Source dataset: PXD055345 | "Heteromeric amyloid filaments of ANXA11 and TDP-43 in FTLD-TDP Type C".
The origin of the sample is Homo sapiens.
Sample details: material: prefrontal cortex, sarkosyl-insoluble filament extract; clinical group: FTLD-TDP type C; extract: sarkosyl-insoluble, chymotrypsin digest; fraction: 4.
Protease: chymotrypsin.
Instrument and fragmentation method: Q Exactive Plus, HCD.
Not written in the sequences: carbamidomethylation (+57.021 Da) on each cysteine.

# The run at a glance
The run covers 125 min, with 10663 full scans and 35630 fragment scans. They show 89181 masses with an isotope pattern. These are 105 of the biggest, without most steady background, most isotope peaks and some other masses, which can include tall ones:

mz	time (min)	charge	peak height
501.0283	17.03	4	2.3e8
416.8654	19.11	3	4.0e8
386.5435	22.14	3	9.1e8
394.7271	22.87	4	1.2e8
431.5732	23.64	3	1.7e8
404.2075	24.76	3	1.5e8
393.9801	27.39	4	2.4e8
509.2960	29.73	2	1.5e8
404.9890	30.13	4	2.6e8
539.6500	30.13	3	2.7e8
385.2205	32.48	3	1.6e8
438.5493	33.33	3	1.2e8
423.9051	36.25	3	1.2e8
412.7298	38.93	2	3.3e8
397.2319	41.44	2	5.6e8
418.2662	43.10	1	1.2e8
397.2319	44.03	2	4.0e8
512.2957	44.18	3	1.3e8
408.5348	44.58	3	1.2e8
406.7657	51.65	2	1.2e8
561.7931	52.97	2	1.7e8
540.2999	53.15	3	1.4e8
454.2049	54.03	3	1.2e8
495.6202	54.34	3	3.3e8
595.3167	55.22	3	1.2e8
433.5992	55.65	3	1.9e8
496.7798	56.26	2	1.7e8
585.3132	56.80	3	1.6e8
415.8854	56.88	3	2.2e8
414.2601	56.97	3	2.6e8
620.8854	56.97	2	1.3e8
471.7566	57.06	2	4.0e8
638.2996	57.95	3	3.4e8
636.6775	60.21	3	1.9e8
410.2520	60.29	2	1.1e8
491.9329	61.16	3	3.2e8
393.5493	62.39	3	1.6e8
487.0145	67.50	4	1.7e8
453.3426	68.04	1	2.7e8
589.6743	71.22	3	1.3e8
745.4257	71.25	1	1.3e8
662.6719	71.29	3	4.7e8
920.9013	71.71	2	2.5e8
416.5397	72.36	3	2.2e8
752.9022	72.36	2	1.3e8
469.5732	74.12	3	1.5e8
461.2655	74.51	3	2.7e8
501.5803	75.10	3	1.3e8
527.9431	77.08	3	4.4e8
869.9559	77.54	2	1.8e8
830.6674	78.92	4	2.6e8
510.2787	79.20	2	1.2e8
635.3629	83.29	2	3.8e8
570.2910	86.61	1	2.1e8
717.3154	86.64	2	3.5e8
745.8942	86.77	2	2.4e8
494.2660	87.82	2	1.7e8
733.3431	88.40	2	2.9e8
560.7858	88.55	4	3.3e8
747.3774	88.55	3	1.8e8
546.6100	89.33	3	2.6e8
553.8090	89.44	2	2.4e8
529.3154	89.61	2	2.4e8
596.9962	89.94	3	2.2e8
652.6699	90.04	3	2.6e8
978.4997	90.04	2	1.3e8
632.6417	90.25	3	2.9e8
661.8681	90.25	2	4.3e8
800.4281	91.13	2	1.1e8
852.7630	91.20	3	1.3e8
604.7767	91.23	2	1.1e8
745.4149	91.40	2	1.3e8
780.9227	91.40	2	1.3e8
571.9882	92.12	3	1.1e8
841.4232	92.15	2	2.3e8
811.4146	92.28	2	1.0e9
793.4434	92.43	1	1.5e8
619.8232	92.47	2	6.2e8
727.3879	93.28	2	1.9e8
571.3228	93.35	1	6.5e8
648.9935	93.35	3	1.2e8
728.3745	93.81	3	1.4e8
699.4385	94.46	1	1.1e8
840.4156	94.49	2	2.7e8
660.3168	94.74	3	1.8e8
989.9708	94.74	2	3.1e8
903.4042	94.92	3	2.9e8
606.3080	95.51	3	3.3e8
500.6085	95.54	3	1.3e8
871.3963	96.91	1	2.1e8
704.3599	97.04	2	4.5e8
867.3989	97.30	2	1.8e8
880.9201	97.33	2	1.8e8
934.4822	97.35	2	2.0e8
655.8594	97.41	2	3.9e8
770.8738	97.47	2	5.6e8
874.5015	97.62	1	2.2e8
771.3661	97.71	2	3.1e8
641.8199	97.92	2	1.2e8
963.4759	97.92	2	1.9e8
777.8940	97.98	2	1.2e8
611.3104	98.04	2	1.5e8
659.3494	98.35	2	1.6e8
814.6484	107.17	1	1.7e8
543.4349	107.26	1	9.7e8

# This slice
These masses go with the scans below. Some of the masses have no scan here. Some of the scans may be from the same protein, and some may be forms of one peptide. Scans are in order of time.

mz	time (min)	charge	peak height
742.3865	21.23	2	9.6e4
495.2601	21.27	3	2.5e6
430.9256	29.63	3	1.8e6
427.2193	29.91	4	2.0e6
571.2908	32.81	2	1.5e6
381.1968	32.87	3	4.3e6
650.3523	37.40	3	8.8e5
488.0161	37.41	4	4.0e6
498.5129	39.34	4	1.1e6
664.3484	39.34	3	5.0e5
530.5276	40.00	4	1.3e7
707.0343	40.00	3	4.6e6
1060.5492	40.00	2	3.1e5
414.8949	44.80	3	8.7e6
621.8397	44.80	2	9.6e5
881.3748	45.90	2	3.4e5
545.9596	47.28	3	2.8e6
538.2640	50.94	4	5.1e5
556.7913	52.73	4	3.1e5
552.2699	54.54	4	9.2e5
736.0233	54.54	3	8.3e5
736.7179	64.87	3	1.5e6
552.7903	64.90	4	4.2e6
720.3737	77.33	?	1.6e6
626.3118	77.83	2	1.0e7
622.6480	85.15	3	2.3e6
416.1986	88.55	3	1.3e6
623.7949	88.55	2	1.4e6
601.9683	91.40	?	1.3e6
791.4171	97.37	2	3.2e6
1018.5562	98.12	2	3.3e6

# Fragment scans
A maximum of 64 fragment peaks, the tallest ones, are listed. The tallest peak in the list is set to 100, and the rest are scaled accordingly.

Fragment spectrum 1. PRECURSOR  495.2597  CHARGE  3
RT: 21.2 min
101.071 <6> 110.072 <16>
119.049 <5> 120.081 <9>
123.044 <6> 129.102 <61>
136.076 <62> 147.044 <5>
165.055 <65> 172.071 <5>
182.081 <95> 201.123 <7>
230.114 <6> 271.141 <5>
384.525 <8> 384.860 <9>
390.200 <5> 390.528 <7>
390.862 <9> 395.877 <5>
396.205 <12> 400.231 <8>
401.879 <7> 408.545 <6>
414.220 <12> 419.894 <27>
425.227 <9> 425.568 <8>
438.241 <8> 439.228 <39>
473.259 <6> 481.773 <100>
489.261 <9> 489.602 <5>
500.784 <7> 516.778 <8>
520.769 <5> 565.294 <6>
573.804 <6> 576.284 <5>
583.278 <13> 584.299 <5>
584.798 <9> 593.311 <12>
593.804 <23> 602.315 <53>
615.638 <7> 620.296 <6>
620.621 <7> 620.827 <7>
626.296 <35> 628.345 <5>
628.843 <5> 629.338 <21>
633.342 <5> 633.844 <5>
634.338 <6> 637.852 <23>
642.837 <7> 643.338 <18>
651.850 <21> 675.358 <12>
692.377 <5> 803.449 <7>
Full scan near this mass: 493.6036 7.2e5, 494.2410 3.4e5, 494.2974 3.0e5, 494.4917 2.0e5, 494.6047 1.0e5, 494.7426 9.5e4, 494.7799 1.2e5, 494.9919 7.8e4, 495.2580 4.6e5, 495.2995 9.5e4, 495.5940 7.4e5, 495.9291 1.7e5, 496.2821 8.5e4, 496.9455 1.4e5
Match: KRDFGAKTQNGVY
Posterior probability: 99%
Protein: Probable ATP-dependent RNA helicase DDX5 (DDX5, P17844)
Explained peaks: 101.071 = imm. Q, 120.081 = imm. F, 136.076 = imm. Y, 182.081 = y1, 271.141 = internal-NGV, 396.205 = y7-H2O^2, 400.231 = b3, 489.261 = prec-H2O^3, 516.778 = b9^2, 565.294 = b10-NH3^2, 573.804 = b10^2, 593.311 = b11-H2O^2, 593.804 = b11-NH3^2, 602.315 = b11^2, 642.837 = b12-H2O^2, 643.338 = b12-NH3^2, 651.850 = b12^2, 675.358 = b6, 803.449 = b7

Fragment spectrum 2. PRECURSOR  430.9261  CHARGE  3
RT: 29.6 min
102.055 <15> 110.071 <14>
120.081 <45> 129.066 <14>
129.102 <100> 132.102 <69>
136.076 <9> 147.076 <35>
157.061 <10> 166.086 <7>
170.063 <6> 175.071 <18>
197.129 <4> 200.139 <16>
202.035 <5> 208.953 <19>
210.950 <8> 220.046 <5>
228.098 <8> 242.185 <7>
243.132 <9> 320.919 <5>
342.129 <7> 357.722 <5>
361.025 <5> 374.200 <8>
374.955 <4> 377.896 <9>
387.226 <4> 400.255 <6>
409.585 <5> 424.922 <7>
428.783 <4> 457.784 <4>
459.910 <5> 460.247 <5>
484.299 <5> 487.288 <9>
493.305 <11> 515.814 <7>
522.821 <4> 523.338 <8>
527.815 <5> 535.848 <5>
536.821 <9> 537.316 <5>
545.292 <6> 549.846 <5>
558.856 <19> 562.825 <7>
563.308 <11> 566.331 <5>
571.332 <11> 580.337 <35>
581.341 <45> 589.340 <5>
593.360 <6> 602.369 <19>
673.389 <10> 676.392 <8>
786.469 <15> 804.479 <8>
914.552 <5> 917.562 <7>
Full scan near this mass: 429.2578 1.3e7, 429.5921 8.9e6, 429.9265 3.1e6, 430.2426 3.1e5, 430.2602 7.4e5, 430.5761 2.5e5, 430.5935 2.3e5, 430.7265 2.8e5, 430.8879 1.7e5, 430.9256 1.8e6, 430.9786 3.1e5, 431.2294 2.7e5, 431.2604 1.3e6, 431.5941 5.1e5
Match: SSAKIKLKSSEL
Posterior probability: 99%
Protein: RNA-binding protein Raly (RALY, Q9UKM9)
Explained peaks: 102.055 = imm. E, 132.102 = y1, 147.076 = a2, 157.061 = b2-H2O, 175.071 = b2, 200.139 = internal-AK, 228.098 = b3-H2O, 242.185 = internal-KI, 243.132 = y2-H2O, 374.200 = b4, 400.255 = internal-SAKI, 424.922 = prec-H2O^3, 428.783 = b8^2, 487.288 = b5, 515.814 = b10^2, 523.338 = y9^2, 545.292 = y5-H2O, 549.846 = y10-H2O^2, 558.856 = y10^2, 563.308 = y5, 571.332 = b11-H2O^2, 580.337 = b11^2, 593.360 = y11-H2O^2, 602.369 = y11^2, 676.392 = y6, 786.469 = y7-H2O, 804.479 = y7, 917.562 = y8

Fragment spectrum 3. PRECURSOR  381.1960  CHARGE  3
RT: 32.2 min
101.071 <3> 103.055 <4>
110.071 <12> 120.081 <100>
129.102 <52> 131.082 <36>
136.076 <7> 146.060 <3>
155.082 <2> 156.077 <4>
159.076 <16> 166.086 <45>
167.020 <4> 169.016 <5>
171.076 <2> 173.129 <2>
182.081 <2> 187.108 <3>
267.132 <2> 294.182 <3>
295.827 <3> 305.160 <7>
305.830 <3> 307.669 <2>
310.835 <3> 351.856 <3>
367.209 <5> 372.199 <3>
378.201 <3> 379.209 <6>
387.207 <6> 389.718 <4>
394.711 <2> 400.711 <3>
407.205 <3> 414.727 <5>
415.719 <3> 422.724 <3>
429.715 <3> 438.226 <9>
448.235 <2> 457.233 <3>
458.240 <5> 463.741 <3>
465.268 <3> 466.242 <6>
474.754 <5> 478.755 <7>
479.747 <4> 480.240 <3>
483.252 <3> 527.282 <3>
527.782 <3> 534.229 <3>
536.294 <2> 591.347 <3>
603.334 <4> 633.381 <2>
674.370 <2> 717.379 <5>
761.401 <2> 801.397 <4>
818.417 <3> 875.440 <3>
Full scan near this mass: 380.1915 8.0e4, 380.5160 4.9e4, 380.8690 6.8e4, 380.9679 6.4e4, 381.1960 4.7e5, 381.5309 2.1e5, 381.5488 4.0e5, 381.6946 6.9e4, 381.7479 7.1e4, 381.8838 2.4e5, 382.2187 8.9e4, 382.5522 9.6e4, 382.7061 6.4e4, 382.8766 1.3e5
Match: SAGKRGGFNTF
Posterior probability: 99%
Protein: Probable ATP-dependent RNA helicase DDX5 (DDX5, P17844)
Explained peaks: 120.081 = imm. F, 131.082 = a2, 159.076 = b2, 166.086 = y1, 267.132 = y2, 307.669 = b7^2, 372.199 = b8-H2O^2, 429.715 = b9-NH3^2, 438.226 = b9^2, 463.741 = y8^2, 479.747 = b10-H2O^2, 480.240 = b10-NH3^2, 483.252 = y9-H2O^2, 527.782 = y10^2, 761.401 = b8, 875.440 = b9

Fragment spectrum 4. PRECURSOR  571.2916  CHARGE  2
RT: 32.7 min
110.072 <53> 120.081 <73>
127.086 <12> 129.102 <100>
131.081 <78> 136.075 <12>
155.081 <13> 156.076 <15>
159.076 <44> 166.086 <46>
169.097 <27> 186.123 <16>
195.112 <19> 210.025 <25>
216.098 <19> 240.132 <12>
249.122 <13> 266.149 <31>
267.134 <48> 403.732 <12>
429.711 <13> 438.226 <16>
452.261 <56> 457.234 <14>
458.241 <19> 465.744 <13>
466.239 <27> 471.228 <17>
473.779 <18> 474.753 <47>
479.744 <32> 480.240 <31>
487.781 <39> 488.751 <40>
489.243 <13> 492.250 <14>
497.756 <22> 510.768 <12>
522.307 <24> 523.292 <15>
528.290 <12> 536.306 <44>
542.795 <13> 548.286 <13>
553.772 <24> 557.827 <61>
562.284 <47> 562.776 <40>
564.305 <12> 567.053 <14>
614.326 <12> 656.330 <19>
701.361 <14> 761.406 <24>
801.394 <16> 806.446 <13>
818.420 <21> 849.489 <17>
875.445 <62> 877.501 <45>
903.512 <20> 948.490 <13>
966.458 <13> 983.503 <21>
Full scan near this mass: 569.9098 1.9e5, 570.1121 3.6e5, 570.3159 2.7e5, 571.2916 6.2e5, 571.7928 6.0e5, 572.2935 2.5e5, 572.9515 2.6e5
The same neutral mass as scan 3, in a different charge state and at about the same time. Shared peaks include scan 3's b2, b8, b9, b9^2, y1 and y2.
Match: SAGKRGGFNTF
Posterior probability: 99%
Protein: Probable ATP-dependent RNA helicase DDX5 (DDX5, P17844)
Explained peaks: 120.081 = imm. F, 131.081 = a2, 159.076 = b2, 166.086 = y1, 216.098 = b3, 249.122 = y2-H2O, 267.134 = y2, 429.711 = b9-NH3^2, 438.226 = b9^2, 479.744 = b10-H2O^2, 480.240 = b10-NH3^2, 488.751 = b10^2, 492.250 = y9^2, 562.284 = prec-H2O^2, 562.776 = prec-NH3^2, 614.326 = b7, 761.406 = b8, 875.445 = b9, 983.503 = y9

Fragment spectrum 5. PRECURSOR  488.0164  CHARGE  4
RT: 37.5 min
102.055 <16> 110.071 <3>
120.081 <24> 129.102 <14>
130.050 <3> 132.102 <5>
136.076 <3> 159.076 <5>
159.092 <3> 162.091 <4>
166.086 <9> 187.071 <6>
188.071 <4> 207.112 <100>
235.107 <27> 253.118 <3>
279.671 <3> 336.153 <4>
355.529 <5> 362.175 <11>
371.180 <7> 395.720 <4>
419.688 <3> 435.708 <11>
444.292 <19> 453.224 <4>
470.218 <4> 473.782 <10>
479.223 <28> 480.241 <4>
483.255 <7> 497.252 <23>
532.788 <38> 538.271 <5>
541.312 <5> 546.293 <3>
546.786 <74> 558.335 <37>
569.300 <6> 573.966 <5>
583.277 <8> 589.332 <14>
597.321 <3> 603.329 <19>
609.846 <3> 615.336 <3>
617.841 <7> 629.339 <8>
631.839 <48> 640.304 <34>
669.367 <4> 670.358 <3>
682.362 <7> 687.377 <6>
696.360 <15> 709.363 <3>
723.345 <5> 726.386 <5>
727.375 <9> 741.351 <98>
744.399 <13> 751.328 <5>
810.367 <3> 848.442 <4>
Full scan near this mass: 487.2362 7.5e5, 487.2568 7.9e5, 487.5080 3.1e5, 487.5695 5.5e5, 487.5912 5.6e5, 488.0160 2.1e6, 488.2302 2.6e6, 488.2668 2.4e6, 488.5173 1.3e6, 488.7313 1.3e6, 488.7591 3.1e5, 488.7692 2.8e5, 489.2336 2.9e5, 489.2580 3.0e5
Match: SNERHARAAVLGENGRVL
Posterior probability: 90%
Protein: RNA-binding protein Raly (RALY, Q9UKM9)
Explained peaks: 102.055 = imm. E, 110.071 = imm. H, 132.102 = y1, 279.671 = y5^2, 444.292 = y4, 453.224 = b8-NH3^2, 497.252 = b9^2, 538.271 = b10-NH3^2, 541.312 = y5-NH3, 546.786 = b10^2, 558.335 = y5, 603.329 = b11^2, 631.839 = b12^2, 669.367 = y6-H2O, 687.377 = y6, 696.360 = b13^2, 726.386 = y7-H2O, 727.375 = y7-NH3, 744.399 = y7

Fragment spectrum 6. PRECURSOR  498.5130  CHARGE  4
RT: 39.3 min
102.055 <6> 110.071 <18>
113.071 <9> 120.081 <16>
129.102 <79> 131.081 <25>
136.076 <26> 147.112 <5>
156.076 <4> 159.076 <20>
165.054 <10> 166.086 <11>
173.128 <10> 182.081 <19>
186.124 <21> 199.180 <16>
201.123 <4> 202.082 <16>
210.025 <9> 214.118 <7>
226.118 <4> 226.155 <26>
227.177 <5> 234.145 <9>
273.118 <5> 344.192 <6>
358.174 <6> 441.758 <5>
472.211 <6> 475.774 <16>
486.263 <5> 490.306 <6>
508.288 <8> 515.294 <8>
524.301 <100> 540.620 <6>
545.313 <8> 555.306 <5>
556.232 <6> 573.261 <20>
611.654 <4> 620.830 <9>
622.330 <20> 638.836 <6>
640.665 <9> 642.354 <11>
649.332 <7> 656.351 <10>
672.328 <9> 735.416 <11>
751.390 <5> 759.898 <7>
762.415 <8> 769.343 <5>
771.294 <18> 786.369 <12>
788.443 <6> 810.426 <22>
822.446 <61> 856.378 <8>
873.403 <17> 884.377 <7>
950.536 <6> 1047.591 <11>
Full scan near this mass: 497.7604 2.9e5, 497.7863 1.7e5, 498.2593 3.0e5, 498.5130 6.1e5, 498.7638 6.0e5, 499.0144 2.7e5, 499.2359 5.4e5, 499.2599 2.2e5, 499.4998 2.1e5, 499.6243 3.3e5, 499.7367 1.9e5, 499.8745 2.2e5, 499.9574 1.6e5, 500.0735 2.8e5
Match: ASNVTNKNDPKSINSRVF
Posterior probability: 99%
Protein: RNA-binding protein Raly (RALY, Q9UKM9)
Explained peaks: 120.081 = imm. F, 131.081 = a2, 159.076 = b2, 166.086 = y1, 173.128 = internal-VT-CO, 186.124 = internal-NV-CO, 201.123 = internal-VT, 202.082 = internal-SN, 214.118 = internal-NV, 226.155 = internal-PK, 273.118 = b3, 344.192 = internal-TNK, 358.174 = internal-KND, 472.211 = internal-NKND, 475.774 = y8^2, 508.288 = y4, 515.294 = y9-H2O^2, 524.301 = y9^2, 540.620 = y14^3, 611.654 = y16^3, 622.330 = y5, 638.836 = y11^2, 640.665 = y17^3, 735.416 = y6, 751.390 = y13-NH3^2, 759.898 = y13^2, 810.426 = y14^2, 822.446 = y7, 950.536 = y8, 1047.591 = y9

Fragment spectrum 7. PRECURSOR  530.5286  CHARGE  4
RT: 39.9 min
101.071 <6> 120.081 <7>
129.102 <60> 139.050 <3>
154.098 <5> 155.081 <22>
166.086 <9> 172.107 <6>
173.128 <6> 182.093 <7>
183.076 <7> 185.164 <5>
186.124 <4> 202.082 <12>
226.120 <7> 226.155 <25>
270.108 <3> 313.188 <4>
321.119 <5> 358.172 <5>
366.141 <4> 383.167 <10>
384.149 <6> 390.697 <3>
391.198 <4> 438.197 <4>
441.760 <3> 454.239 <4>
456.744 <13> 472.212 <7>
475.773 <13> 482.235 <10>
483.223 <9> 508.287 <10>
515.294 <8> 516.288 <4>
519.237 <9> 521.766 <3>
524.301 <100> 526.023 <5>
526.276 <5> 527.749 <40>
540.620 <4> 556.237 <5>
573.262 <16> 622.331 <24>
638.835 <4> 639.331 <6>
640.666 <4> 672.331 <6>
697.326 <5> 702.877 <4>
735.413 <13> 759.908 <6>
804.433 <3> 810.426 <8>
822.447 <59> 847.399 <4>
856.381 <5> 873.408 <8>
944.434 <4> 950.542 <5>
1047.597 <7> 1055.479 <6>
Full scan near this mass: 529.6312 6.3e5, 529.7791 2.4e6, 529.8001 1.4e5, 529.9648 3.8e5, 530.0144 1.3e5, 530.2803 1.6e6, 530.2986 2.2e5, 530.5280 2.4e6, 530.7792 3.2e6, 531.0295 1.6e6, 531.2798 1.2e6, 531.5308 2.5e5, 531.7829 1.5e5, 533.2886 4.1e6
Relative to scan 6, the neutral mass is about 128.06 Da heavier. Recurring here: scan 6's y8^2, y9, y9^2, y11^2, y13^2, y14^2, y14^3 and y17^3.
Match: QASNVTNKNDPKSINSRVF
Posterior probability: 99%
Protein: RNA-binding protein Raly (RALY, Q9UKM9)
Explained peaks: 101.071 = a1, 120.081 = imm. F, 166.086 = y1, 172.107 = a2, 182.093 = b2-H2O, 183.076 = b2-NH3, 202.082 = internal-SN, 226.155 = internal-PK, 270.108 = b3-NH3, 313.188 = internal-PKS, 358.172 = internal-KND, 383.167 = b4-H2O, 384.149 = b4-NH3, 472.212 = internal-NKND, 475.773 = y8^2, 482.235 = b5-H2O, 483.223 = b5-NH3, 508.287 = y4, 515.294 = y9-H2O^2, 524.301 = y9^2, 526.023 = prec-H2O^4, 526.276 = prec-NH3^4, 527.749 = b10-H2O^2, 540.620 = y14^3, 622.331 = y5, 638.835 = y11^2, 639.331 = y11^2 iso1, 640.666 = y17^3, 697.326 = b7-H2O, 702.877 = y12^2, 735.413 = y6, 759.908 = y13^2, 804.433 = y7-H2O, 810.426 = y14^2, 822.447 = y7, 950.542 = y8, 1047.597 = y9, 1055.479 = b10-NH3

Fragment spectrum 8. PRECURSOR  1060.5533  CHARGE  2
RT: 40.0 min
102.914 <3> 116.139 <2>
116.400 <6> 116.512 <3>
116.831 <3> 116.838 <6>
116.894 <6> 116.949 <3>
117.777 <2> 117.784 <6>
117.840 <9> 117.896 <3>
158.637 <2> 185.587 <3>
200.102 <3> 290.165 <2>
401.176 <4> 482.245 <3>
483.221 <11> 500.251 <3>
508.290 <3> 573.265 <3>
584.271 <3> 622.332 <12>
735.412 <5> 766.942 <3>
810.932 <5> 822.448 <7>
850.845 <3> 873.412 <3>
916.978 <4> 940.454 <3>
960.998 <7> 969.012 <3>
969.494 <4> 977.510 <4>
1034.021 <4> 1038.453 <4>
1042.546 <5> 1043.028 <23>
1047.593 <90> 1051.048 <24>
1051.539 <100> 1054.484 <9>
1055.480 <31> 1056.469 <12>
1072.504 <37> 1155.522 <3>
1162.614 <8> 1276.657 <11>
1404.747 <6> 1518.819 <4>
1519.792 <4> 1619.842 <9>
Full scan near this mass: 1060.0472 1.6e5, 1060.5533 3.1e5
Match: QASNVTNKNDPKSINSRVF at M+1
Posterior probability: 99%
Protein: RNA-binding protein Raly (RALY, Q9UKM9)
Explained peaks: 200.102 = b2, 401.176 = b4, 483.221 = b5-NH3, 500.251 = b5, 508.290 = y4, 584.271 = b6-NH3, 622.332 = y5, 735.412 = y6, 822.448 = y7, 916.978 = y16^2, 940.454 = b9-NH3, 969.012 = b18-NH3^2, 977.510 = b18^2, 1047.593 = y9, 1051.048 = prec-H2O^2, 1051.539 = prec-NH3^2, 1054.484 = b10-H2O, 1055.480 = b10-NH3, 1072.504 = b10, 1162.614 = y10, 1276.657 = y11, 1404.747 = y12, 1518.819 = y13, 1619.842 = y14

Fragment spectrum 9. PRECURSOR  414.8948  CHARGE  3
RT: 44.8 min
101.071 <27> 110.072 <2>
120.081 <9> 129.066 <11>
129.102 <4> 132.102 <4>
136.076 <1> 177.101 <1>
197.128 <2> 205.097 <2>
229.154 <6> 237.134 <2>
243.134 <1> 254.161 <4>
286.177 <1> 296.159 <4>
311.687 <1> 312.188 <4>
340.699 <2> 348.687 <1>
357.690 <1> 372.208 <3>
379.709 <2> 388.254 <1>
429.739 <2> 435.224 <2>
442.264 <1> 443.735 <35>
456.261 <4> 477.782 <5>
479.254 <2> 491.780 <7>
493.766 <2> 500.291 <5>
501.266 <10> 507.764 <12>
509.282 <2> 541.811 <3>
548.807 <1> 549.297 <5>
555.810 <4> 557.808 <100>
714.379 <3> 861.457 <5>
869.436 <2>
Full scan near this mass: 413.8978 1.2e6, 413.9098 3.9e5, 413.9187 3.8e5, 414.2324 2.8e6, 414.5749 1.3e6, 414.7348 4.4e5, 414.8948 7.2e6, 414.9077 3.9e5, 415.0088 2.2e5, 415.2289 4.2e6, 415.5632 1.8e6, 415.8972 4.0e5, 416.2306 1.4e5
Match: GAPRFGGSRAGPL
Posterior probability: 99%
Protein: Probable ATP-dependent RNA helicase DDX5 (DDX5, P17844)
Explained peaks: 101.071 = a2, 120.081 = imm. F, 129.066 = b2, 132.102 = y1, 177.101 = internal-FG-CO, 205.097 = internal-FG, 229.154 = y2, 254.161 = internal-PR, 286.177 = y3, 372.208 = y11^3, 435.224 = b9-NH3^2, 443.735 = b9^2, 479.254 = b10^2, 507.764 = b11^2, 509.282 = y10^2, 548.807 = y11-H2O^2, 549.297 = y11-NH3^2, 557.808 = y11^2, 861.457 = y9, 869.436 = b9-NH3

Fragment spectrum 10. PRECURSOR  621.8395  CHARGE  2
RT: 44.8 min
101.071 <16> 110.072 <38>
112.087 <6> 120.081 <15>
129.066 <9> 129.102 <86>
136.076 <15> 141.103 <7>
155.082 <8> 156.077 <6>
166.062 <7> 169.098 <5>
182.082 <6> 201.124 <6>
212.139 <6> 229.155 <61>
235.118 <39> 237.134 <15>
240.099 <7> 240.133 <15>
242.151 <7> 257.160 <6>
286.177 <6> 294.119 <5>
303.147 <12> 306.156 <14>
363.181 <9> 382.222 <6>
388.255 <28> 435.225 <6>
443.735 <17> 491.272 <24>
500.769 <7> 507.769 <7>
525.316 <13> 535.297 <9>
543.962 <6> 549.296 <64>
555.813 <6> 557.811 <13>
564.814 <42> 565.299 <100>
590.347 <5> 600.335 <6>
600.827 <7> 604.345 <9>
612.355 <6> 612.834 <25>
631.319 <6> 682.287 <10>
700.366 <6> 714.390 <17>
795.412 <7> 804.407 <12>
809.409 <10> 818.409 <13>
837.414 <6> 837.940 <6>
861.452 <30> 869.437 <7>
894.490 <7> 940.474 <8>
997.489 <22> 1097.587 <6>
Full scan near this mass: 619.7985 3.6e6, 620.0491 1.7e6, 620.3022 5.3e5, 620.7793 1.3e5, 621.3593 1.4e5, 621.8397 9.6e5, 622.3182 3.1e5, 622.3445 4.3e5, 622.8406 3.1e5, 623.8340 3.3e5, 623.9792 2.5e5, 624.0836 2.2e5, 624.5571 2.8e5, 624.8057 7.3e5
The same neutral mass as scan 9, in a different charge state and at about the same time. Shared peaks include that scan's b2, b9^2, b11^2, y2, y3, y9 and y11^2.
Match: GAPRFGGSRAGPL
Posterior probability: 99%
Protein: Probable ATP-dependent RNA helicase DDX5 (DDX5, P17844)
Explained peaks: 101.071 = a2, 112.087 = imm. R-NH3, 120.081 = imm. F, 129.066 = b2, 229.155 = y2, 286.177 = y3, 382.222 = b4, 435.225 = b9-NH3^2, 443.735 = b9^2, 500.769 = y10-NH3^2, 507.769 = b11^2, 549.296 = y11-NH3^2, 557.811 = y11^2, 600.335 = y6, 612.834 = prec-H2O^2, 714.390 = y8, 861.452 = y9, 869.437 = b9-NH3, 940.474 = b10-NH3, 997.489 = b11-NH3, 1097.587 = y11-NH3

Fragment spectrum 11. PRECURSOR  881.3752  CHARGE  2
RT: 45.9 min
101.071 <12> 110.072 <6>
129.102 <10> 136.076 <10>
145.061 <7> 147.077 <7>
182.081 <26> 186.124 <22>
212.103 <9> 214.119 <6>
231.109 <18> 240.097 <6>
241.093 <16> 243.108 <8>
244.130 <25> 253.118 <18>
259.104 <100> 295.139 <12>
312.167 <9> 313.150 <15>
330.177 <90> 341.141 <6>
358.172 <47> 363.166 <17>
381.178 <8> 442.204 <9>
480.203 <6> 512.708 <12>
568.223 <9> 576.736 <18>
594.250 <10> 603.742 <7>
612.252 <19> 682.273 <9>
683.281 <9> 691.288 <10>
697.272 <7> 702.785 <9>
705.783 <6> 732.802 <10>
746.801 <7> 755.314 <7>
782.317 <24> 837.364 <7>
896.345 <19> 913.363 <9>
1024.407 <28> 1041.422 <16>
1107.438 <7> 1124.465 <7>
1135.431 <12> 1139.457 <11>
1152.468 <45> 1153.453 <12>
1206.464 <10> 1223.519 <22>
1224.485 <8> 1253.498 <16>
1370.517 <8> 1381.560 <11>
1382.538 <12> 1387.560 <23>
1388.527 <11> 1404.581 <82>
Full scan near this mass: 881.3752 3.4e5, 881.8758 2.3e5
Match: GSNVPNMHNGMNQQAY
Posterior probability: 99%
Protein: Probable ATP-dependent RNA helicase DDX5 (DDX5, P17844)
Explained peaks: 101.071 = imm. Q, 110.072 = imm. H, 136.076 = imm. Y, 145.061 = b2, 182.081 = y1, 186.124 = internal-NV-CO, 212.103 = internal-PN, 214.119 = internal-NV, 231.109 = a3, 241.093 = b3-H2O, 243.108 = internal-NQ, 253.118 = y2, 259.104 = b3, 330.177 = a4, 341.141 = b4-NH3, 358.172 = b4, 363.166 = y3-H2O, 381.178 = y3, 442.204 = internal-NQQA, 480.203 = internal-PNMH, 682.273 = b13-H2O^2, 683.281 = b7-NH3, 691.288 = b13^2, 702.785 = y12^2, 746.801 = b14-NH3^2, 755.314 = b14^2, 782.317 = b15-NH3^2, 837.364 = b8, 1139.457 = b11, 1253.498 = b12, 1381.560 = b13, 1387.560 = y12-NH3, 1404.581 = y12

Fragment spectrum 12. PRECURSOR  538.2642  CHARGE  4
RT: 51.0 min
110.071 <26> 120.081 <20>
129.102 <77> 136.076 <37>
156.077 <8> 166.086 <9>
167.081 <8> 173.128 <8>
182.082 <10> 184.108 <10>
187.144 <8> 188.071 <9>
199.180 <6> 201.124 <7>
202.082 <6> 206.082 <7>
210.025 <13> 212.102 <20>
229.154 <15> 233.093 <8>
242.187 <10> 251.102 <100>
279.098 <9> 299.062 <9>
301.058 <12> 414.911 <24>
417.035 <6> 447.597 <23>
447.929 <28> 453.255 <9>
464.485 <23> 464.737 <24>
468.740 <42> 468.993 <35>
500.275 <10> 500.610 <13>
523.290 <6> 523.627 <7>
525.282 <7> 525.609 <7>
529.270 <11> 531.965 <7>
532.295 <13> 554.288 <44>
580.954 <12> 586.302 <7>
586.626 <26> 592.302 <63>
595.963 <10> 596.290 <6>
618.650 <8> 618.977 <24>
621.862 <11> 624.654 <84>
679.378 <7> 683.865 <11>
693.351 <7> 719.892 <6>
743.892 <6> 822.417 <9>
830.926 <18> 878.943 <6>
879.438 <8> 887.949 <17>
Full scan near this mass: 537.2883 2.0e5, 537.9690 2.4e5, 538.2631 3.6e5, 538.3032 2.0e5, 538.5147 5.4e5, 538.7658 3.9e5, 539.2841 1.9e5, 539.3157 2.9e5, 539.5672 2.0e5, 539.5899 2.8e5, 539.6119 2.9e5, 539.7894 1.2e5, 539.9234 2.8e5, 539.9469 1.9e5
Match: DYPNSSEDYIHRIGRTAR
Posterior probability: 90%
Protein: Probable ATP-dependent RNA helicase DDX5 (DDX5, P17844)
Explained peaks: 110.071 = imm. H, 136.076 = imm. Y, 184.108 = internal-PN-CO, 202.082 = internal-NS, 212.102 = internal-PN, 251.102 = a2, 279.098 = b2, 414.911 = y10^3, 453.255 = y11^3, 468.740 = y16^4, 468.993 = y16^4 iso1, 525.282 = y13^3, 554.288 = y14^3, 592.302 = y15^3, 621.862 = y10^2, 624.654 = y16^3, 679.378 = y11^2, 743.892 = y12^2, 822.417 = y14-NH3^2, 830.926 = y14^2, 878.943 = y15-H2O^2, 879.438 = y15-NH3^2, 887.949 = y15^2

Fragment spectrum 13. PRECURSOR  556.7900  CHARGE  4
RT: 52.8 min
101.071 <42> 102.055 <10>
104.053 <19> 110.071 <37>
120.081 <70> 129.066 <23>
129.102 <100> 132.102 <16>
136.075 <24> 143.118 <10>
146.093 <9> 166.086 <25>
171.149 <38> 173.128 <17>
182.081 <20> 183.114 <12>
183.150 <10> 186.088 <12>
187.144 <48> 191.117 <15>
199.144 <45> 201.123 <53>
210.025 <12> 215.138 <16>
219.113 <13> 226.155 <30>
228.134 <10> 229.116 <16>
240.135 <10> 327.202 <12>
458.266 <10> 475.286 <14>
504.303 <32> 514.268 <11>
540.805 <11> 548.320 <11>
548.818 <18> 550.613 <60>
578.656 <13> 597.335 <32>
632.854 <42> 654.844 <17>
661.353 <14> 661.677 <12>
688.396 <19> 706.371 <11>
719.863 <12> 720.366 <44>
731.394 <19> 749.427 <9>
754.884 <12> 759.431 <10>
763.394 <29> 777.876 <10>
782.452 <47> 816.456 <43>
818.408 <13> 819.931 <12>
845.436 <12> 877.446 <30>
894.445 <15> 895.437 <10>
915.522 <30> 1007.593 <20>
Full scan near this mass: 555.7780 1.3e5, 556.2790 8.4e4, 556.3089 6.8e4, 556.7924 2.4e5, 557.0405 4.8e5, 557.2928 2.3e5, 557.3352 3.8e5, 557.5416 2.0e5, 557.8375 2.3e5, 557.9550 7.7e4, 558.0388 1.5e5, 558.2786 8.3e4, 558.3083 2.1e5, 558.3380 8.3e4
Match: AGQTLDINM[+15.9949]AGEPKPDRPKGL
Posterior probability: 99%
Protein: RNA-binding protein Raly (RALY, Q9UKM9)
Explained peaks: 101.071 = a2, 102.055 = imm. E, 104.053 = imm. M, 129.066 = b2, 132.102 = y1, 504.303 = y9^2, 597.335 = y11^2, 632.854 = y12^2, 706.371 = y13^2, 731.394 = y14-CH4SO^2, 754.884 = y14-NH3^2, 763.394 = y14^2, 782.452 = y7, 819.931 = y15^2, 877.446 = y16^2, 1007.593 = y9

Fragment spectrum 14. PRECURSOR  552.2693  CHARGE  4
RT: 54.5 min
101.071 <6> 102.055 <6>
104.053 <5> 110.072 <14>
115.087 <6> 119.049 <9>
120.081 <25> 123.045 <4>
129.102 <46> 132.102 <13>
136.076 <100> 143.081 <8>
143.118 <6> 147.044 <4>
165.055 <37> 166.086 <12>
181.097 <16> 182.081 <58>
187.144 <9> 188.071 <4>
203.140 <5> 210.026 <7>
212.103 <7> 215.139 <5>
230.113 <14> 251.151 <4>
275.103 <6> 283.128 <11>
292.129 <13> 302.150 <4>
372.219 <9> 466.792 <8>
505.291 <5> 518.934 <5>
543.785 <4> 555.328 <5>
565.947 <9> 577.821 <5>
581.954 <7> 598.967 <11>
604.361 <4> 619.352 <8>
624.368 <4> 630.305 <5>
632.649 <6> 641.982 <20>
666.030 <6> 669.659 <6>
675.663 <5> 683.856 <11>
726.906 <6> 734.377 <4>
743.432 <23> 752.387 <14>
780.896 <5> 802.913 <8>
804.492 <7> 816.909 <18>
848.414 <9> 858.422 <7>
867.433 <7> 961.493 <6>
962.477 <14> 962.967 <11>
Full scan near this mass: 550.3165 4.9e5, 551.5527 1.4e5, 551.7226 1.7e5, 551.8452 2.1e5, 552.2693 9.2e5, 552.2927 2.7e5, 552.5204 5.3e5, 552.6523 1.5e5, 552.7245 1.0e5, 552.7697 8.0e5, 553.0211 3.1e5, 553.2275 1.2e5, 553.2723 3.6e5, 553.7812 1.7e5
Match: YQEHPDLARRTAQEVETY
Posterior probability: 90%
Protein: Probable ATP-dependent RNA helicase DDX5 (DDX5, P17844)
Explained peaks: 101.071 = imm. Q, 102.055 = imm. E, 110.072 = imm. H, 136.076 = imm. Y, 182.081 = y1, 275.103 = b2-NH3, 283.128 = y2, 292.129 = b2, 565.947 = b14^3, 598.967 = b15^3, 641.982 = b16^3, 675.663 = b17^3, 848.414 = b14^2, 962.477 = b16^2

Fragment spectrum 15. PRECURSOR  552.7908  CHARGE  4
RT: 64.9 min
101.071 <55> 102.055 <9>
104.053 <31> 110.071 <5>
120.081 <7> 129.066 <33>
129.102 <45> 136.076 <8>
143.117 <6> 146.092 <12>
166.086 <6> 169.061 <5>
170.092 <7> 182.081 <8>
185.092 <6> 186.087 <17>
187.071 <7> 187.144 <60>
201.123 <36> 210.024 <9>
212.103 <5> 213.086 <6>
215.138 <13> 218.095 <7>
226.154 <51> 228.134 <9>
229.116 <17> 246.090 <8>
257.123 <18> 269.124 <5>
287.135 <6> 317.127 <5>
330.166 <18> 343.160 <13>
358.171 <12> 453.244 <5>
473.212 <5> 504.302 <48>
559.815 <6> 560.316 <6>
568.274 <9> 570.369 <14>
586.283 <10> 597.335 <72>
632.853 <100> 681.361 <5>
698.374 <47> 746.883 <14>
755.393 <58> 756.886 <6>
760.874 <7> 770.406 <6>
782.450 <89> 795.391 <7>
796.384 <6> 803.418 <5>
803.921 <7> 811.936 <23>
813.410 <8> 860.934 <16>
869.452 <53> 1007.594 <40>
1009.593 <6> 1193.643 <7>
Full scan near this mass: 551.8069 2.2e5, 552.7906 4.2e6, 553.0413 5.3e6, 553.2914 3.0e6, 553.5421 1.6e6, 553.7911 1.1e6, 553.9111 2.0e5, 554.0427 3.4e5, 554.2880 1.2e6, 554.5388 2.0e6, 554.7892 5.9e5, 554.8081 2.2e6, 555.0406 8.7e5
Against scan 13, the neutral mass is about 16.00 Da lighter. Recurring here: that scan's b2, y7, y9, y9^2, y11^2 and y12^2. Moved by the same mass, divided by the ion's charge: that scan's y13^2 to 698.374, y14^2 to 755.393, y15^2 to 811.936, y16^2 to 869.452.
Match: AGQTLDINMAGEPKPDRPKGL
Posterior probability: 99%
Protein: RNA-binding protein Raly (RALY, Q9UKM9)
Explained peaks: 101.071 = a2, 102.055 = imm. E, 104.053 = imm. M, 129.066 = b2, 169.061 = internal-GE-H2O, 185.092 = internal-PD-CO, 186.087 = internal-GQ, 187.071 = internal-GE, 187.144 = internal-TL-CO, 201.123 = internal-LD-CO, 213.086 = internal-PD, 215.138 = internal-TL, 218.095 = internal-NM-CO, 226.154 = internal-PK, 228.134 = internal-IN, 229.116 = internal-LD, 246.090 = internal-NM, 257.123 = b3, 269.124 = internal-GQT-H2O, 287.135 = internal-GQT, 317.127 = internal-NMA, 330.166 = internal-TLD, 343.160 = internal-DIN, 358.171 = b4, 453.244 = b5-H2O, 504.302 = y9^2, 559.815 = y10-H2O^2, 560.316 = y10-NH3^2, 568.274 = b6-H2O, 570.369 = y5, 586.283 = b6, 597.335 = y11^2, 632.853 = y12^2, 681.361 = b7-H2O, 698.374 = y13^2, 746.883 = y14-NH3^2, 755.393 = y14^2, 782.450 = y7, 795.391 = b8-H2O, 796.384 = b8-NH3, 803.418 = y15-NH3^2, 803.921 = y15-NH3^2 iso1, 811.936 = y15^2, 813.410 = b8, 860.934 = y16-NH3^2, 869.452 = y16^2, 1007.594 = y9

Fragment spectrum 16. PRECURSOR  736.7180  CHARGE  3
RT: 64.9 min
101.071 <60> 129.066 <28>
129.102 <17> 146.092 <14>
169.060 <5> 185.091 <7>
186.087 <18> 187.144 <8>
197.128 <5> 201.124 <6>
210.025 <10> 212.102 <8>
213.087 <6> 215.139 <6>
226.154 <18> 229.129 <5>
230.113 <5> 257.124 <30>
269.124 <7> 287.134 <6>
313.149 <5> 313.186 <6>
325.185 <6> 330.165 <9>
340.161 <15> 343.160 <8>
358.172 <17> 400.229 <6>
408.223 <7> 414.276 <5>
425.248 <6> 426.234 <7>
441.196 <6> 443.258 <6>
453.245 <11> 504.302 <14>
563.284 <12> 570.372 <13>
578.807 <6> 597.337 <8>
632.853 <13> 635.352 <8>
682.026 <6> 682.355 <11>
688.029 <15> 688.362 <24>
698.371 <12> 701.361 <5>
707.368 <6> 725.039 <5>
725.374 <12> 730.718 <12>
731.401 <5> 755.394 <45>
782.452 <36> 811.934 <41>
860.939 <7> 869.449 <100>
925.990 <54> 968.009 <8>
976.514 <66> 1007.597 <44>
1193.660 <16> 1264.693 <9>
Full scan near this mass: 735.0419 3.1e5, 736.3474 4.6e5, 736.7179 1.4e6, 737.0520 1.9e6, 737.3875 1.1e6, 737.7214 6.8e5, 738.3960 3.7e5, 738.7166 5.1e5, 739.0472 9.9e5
Same neutral mass as scan 15, in a different charge state and at about the same time. Recurring here: that scan's y9, y9^2, y11^2, y12^2, y13^2, y14^2, y15^2 and y16^2.
Match: AGQTLDINMAGEPKPDRPKGL
Posterior probability: 99%
Protein: RNA-binding protein Raly (RALY, Q9UKM9)
Explained peaks: 101.071 = a2, 129.066 = b2, 185.091 = internal-PD-CO, 186.087 = internal-GQ, 187.144 = internal-TL-CO, 197.128 = internal-TL-H2O, 212.102 = internal-QT-H2O, 213.087 = internal-PD, 215.139 = internal-TL, 226.154 = internal-PK, 229.129 = a3, 230.113 = internal-QT, 257.124 = b3, 269.124 = internal-GQT-H2O, 287.134 = internal-GQT, 330.165 = internal-TLD, 340.161 = b4-H2O, 343.160 = internal-DIN, 358.172 = b4, 453.245 = b5-H2O, 504.302 = y9^2, 570.372 = y5, 597.337 = y11^2, 632.853 = y12^2, 698.371 = y13^2, 730.718 = prec-H2O^3, 755.394 = y14^2, 782.452 = y7, 811.934 = y15^2, 860.939 = y16-NH3^2, 869.449 = y16^2, 925.990 = y17^2, 968.009 = y18-NH3^2, 976.514 = y18^2, 1007.597 = y9, 1193.660 = y11, 1264.693 = y12

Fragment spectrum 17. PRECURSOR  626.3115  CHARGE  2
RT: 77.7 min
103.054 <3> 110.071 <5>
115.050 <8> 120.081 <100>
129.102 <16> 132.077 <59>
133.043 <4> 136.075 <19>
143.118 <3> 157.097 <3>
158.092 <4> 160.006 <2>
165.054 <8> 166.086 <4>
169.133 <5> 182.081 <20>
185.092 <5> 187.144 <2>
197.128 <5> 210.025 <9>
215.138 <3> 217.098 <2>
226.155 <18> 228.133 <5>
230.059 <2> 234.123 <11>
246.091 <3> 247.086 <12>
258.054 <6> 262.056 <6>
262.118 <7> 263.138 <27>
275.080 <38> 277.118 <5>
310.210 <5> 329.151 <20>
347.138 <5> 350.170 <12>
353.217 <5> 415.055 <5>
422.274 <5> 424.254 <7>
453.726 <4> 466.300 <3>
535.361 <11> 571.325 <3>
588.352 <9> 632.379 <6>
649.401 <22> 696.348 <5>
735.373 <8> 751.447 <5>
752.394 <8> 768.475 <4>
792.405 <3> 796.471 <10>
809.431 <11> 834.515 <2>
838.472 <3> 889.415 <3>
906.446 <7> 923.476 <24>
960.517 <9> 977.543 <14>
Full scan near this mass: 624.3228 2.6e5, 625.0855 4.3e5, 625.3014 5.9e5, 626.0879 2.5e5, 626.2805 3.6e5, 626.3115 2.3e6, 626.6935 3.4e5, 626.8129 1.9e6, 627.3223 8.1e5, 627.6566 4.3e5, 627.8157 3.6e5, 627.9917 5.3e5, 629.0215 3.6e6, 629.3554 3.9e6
Match: NCPKPVLNFY
Posterior probability: 99%
Protein: Probable ATP-dependent RNA helicase DDX5 (DDX5, P17844)
Explained peaks: 120.081 = imm. F, 133.043 = imm. C(cam), 136.075 = imm. Y, 169.133 = internal-PV-CO, 182.081 = y1, 197.128 = internal-PV, 226.155 = internal-PK, 228.133 = internal-LN, 234.123 = internal-NF-CO, 247.086 = a2, 258.054 = b2-NH3, 262.118 = internal-NF, 275.080 = b2, 310.210 = internal-PVL, 329.151 = y2, 422.274 = internal-PKPV, 424.254 = internal-PVLN, 453.726 = b8-NH3^2, 535.361 = internal-PKPVL, 571.325 = internal-PVLNF, 649.401 = internal-PKPVLN, 696.348 = b6, 735.373 = y6-NH3, 752.394 = y6, 792.405 = b7-NH3, 809.431 = b7, 906.446 = b8-NH3, 923.476 = b8, 960.517 = y8-NH3, 977.543 = y8

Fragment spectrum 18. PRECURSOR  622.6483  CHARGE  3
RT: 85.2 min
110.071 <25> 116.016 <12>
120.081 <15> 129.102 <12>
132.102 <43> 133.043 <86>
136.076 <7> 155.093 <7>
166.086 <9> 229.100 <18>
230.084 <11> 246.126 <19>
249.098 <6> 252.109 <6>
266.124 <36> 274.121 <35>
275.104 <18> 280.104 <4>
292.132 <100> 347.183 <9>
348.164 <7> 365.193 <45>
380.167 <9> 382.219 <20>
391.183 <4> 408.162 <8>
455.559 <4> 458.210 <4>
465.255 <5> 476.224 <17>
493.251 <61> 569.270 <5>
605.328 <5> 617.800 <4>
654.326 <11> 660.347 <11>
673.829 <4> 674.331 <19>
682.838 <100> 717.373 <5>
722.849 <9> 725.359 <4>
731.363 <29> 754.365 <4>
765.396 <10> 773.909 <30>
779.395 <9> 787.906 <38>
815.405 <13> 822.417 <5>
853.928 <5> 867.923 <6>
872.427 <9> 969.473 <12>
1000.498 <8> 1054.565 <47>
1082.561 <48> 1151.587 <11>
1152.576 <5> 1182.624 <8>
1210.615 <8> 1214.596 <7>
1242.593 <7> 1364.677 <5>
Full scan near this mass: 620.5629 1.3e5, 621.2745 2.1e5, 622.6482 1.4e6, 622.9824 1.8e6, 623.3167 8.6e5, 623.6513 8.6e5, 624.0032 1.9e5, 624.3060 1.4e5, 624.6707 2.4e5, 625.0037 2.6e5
Match: INHQPFLERGDGPICL
Posterior probability: 90%
Protein: Probable ATP-dependent RNA helicase DDX5 (DDX5, P17844)
Explained peaks: 110.071 = imm. H, 120.081 = imm. F, 132.102 = y1, 133.043 = imm. C(cam), 252.109 = internal-NH, 266.124 = internal-HQ, 274.121 = y2-H2O, 292.132 = y2, 347.183 = b3-H2O, 348.164 = b3-NH3, 365.193 = b3, 380.167 = internal-NHQ, 465.255 = a4, 476.224 = b4-NH3, 493.251 = b4, 654.326 = b11^2, 673.829 = b12-H2O^2, 682.838 = b12^2, 722.849 = b13-NH3^2, 731.363 = b13^2, 779.395 = b14-NH3^2, 787.906 = b14^2, 867.923 = b15^2, 1364.677 = b12

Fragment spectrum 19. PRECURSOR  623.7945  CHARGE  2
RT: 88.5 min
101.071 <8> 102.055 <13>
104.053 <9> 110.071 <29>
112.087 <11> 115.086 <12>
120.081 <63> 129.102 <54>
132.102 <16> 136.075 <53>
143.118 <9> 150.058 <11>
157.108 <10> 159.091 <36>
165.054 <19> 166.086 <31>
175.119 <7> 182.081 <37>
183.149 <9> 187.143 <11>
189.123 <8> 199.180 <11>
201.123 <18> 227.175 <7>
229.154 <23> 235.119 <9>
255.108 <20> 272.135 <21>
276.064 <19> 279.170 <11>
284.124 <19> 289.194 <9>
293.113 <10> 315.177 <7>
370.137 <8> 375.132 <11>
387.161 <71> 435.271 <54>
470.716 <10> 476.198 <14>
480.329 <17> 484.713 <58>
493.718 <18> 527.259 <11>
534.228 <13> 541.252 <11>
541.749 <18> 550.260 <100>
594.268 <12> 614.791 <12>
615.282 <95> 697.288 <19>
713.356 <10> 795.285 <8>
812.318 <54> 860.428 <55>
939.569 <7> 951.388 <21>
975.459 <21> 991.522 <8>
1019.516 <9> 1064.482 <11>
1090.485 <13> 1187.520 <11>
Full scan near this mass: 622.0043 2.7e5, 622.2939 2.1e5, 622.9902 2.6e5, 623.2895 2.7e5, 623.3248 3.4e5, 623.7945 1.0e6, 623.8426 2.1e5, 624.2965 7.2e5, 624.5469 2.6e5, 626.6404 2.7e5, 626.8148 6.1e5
Match: RDDFYDRLF
Posterior probability: 99%
Protein: RNA-binding protein Raly (RALY, Q9UKM9)
Explained peaks: 112.087 = imm. R-NH3, 120.081 = imm. F, 136.075 = imm. Y, 166.086 = y1, 255.108 = b2-NH3, 272.135 = b2, 279.170 = y2, 370.137 = b3-NH3, 387.161 = b3, 435.271 = y3, 476.198 = b7-NH3^2, 484.713 = b7^2, 534.228 = b4, 541.252 = b8^2, 614.791 = prec-H2O^2, 615.282 = prec-NH3^2, 697.288 = b5, 713.356 = y5, 795.285 = b6-NH3, 812.318 = b6, 860.428 = y6, 951.388 = b7-NH3, 975.459 = y7, 1064.482 = b8-NH3, 1090.485 = y8

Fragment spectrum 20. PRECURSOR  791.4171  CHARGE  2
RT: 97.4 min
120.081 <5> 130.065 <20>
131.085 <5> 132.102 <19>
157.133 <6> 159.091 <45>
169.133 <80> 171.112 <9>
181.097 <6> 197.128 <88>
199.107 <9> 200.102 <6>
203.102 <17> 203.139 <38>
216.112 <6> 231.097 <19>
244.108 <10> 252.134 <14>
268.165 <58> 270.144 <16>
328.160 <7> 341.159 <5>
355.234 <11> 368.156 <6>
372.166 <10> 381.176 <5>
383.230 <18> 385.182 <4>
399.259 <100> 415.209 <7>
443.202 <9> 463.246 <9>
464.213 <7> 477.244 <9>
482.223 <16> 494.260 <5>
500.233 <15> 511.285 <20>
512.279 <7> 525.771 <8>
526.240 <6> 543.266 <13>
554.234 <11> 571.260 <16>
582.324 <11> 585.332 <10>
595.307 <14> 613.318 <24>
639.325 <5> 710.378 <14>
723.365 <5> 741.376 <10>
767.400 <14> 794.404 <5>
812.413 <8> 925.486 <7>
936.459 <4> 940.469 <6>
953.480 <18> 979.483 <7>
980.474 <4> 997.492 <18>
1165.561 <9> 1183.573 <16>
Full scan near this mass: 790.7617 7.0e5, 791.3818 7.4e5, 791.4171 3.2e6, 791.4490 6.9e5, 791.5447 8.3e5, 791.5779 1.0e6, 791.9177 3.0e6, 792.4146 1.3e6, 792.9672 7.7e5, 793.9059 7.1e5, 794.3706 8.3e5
Match: TEPTAIQAQGWPVAL
Posterior probability: 99%
Protein: Probable ATP-dependent RNA helicase DDX5 (DDX5, P17844)
Explained peaks: 132.102 = y1, 159.091 = imm. W, 203.102 = a2, 203.139 = y2, 231.097 = b2, 252.134 = internal-PTA-H2O, 268.165 = internal-PVA, 270.144 = internal-PTA, 328.160 = internal-QAQ, 341.159 = internal-GWP, 372.166 = internal-QGW, 383.230 = internal-PTAI, 385.182 = internal-QAQG, 399.259 = y4, 443.202 = internal-AQGW, 482.223 = b5-H2O, 500.233 = b5, 511.285 = internal-PTAIQ, 582.324 = internal-PTAIQA, 585.332 = y5, 595.307 = b6-H2O, 613.318 = b6, 723.365 = b7-H2O, 741.376 = b7, 794.404 = b8-H2O, 812.413 = b8, 940.469 = b9, 979.483 = b10-H2O, 980.474 = b10-NH3, 997.492 = b10, 1165.561 = b11-H2O, 1183.573 = b11

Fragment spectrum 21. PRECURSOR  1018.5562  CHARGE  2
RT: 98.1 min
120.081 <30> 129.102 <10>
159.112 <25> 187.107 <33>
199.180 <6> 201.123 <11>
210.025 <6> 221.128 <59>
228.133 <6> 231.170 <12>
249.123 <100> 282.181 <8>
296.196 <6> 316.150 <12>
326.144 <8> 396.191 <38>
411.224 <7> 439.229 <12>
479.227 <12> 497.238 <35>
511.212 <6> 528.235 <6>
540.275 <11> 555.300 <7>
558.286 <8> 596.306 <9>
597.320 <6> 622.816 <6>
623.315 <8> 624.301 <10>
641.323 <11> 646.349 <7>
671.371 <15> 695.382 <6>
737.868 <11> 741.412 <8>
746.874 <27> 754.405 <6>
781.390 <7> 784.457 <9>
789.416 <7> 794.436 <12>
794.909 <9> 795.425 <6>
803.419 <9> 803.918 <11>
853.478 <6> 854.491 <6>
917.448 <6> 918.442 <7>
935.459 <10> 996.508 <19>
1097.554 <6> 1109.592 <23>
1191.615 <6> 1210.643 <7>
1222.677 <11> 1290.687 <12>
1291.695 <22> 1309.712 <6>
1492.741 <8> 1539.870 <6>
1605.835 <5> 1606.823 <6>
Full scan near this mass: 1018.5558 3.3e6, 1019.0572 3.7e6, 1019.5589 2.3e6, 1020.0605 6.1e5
Match: TFFTPNNIKQVSDLISVL
Posterior probability: 99%
Protein: Probable ATP-dependent RNA helicase DDX5 (DDX5, P17844)
Explained peaks: 120.081 = imm. F, 159.112 = internal-VS-CO, 187.107 = internal-VS, 201.123 = internal-IS, 221.128 = a2, 228.133 = internal-NI, 231.170 = y2, 249.123 = b2, 316.150 = internal-SDL, 326.144 = internal-PNN, 396.191 = b3, 439.229 = internal-PNNI, 479.227 = b4-H2O, 497.238 = b4, 596.306 = b10^2, 695.382 = internal-PNNIKQ, 737.868 = b13-H2O^2, 746.874 = b13^2, 794.909 = b14-NH3^2, 803.419 = b14^2, 803.918 = b14^2 iso1, 917.448 = b8-H2O, 918.442 = b8-NH3, 935.459 = b8, 1191.615 = b10, 1290.687 = b11, 1492.741 = b13, 1539.870 = y14, 1605.835 = b14

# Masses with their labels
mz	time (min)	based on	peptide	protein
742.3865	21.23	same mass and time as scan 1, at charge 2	KRDFGAKTQNGVY	DDX5
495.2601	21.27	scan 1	KRDFGAKTQNGVY	DDX5
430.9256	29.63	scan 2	SSAKIKLKSSEL	RALY
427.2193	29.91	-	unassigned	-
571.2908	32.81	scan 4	SAGKRGGFNTF	DDX5
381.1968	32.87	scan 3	SAGKRGGFNTF	DDX5
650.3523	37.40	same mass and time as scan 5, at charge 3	SNERHARAAVLGENGRVL	RALY
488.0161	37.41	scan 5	SNERHARAAVLGENGRVL	RALY
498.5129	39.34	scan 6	ASNVTNKNDPKSINSRVF	RALY
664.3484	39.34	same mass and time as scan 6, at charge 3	ASNVTNKNDPKSINSRVF	RALY
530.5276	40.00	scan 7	QASNVTNKNDPKSINSRVF	RALY
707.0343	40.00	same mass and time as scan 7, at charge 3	QASNVTNKNDPKSINSRVF	RALY
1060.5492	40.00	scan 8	QASNVTNKNDPKSINSRVF at M+1	RALY
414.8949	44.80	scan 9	GAPRFGGSRAGPL	DDX5
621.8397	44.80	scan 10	GAPRFGGSRAGPL	DDX5
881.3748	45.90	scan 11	GSNVPNMHNGMNQQAY	DDX5
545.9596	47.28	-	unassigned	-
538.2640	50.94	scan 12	DYPNSSEDYIHRIGRTAR	DDX5
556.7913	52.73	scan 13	AGQTLDINM[+15.9949]AGEPKPDRPKGL	RALY
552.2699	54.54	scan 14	YQEHPDLARRTAQEVETY	DDX5
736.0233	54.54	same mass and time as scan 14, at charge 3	YQEHPDLARRTAQEVETY	DDX5
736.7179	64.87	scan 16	AGQTLDINMAGEPKPDRPKGL	RALY
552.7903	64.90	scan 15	AGQTLDINMAGEPKPDRPKGL	RALY
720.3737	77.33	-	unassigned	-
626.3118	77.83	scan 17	NCPKPVLNFY	DDX5
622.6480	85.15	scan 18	INHQPFLERGDGPICL	DDX5
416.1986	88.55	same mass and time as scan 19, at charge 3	RDDFYDRLF	RALY
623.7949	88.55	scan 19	RDDFYDRLF	RALY
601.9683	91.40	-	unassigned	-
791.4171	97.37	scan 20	TEPTAIQAQGWPVAL	DDX5
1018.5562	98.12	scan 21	TFFTPNNIKQVSDLISVL	DDX5

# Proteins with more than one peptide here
- Scans 1, 3, 4, 9, 10, 11, 12, 14, 17, 18, 20 and 21: 10 peptides of Probable ATP-dependent RNA helicase DDX5 (DDX5, P17844). These scans cover residues 17-29, 59-76, 88-97, 115-129, 156-171, 417-434, 443-460, 498-508, 523-535 and 578-593 of its 614 residues.
- Scans 2, 5, 6, 7, 8, 13, 15, 16 and 19: 6 peptides of RNA-binding protein Raly (RALY, Q9UKM9). These scans cover residues 6-24, 63-101, 120-128 and 176-187 of its 306 residues.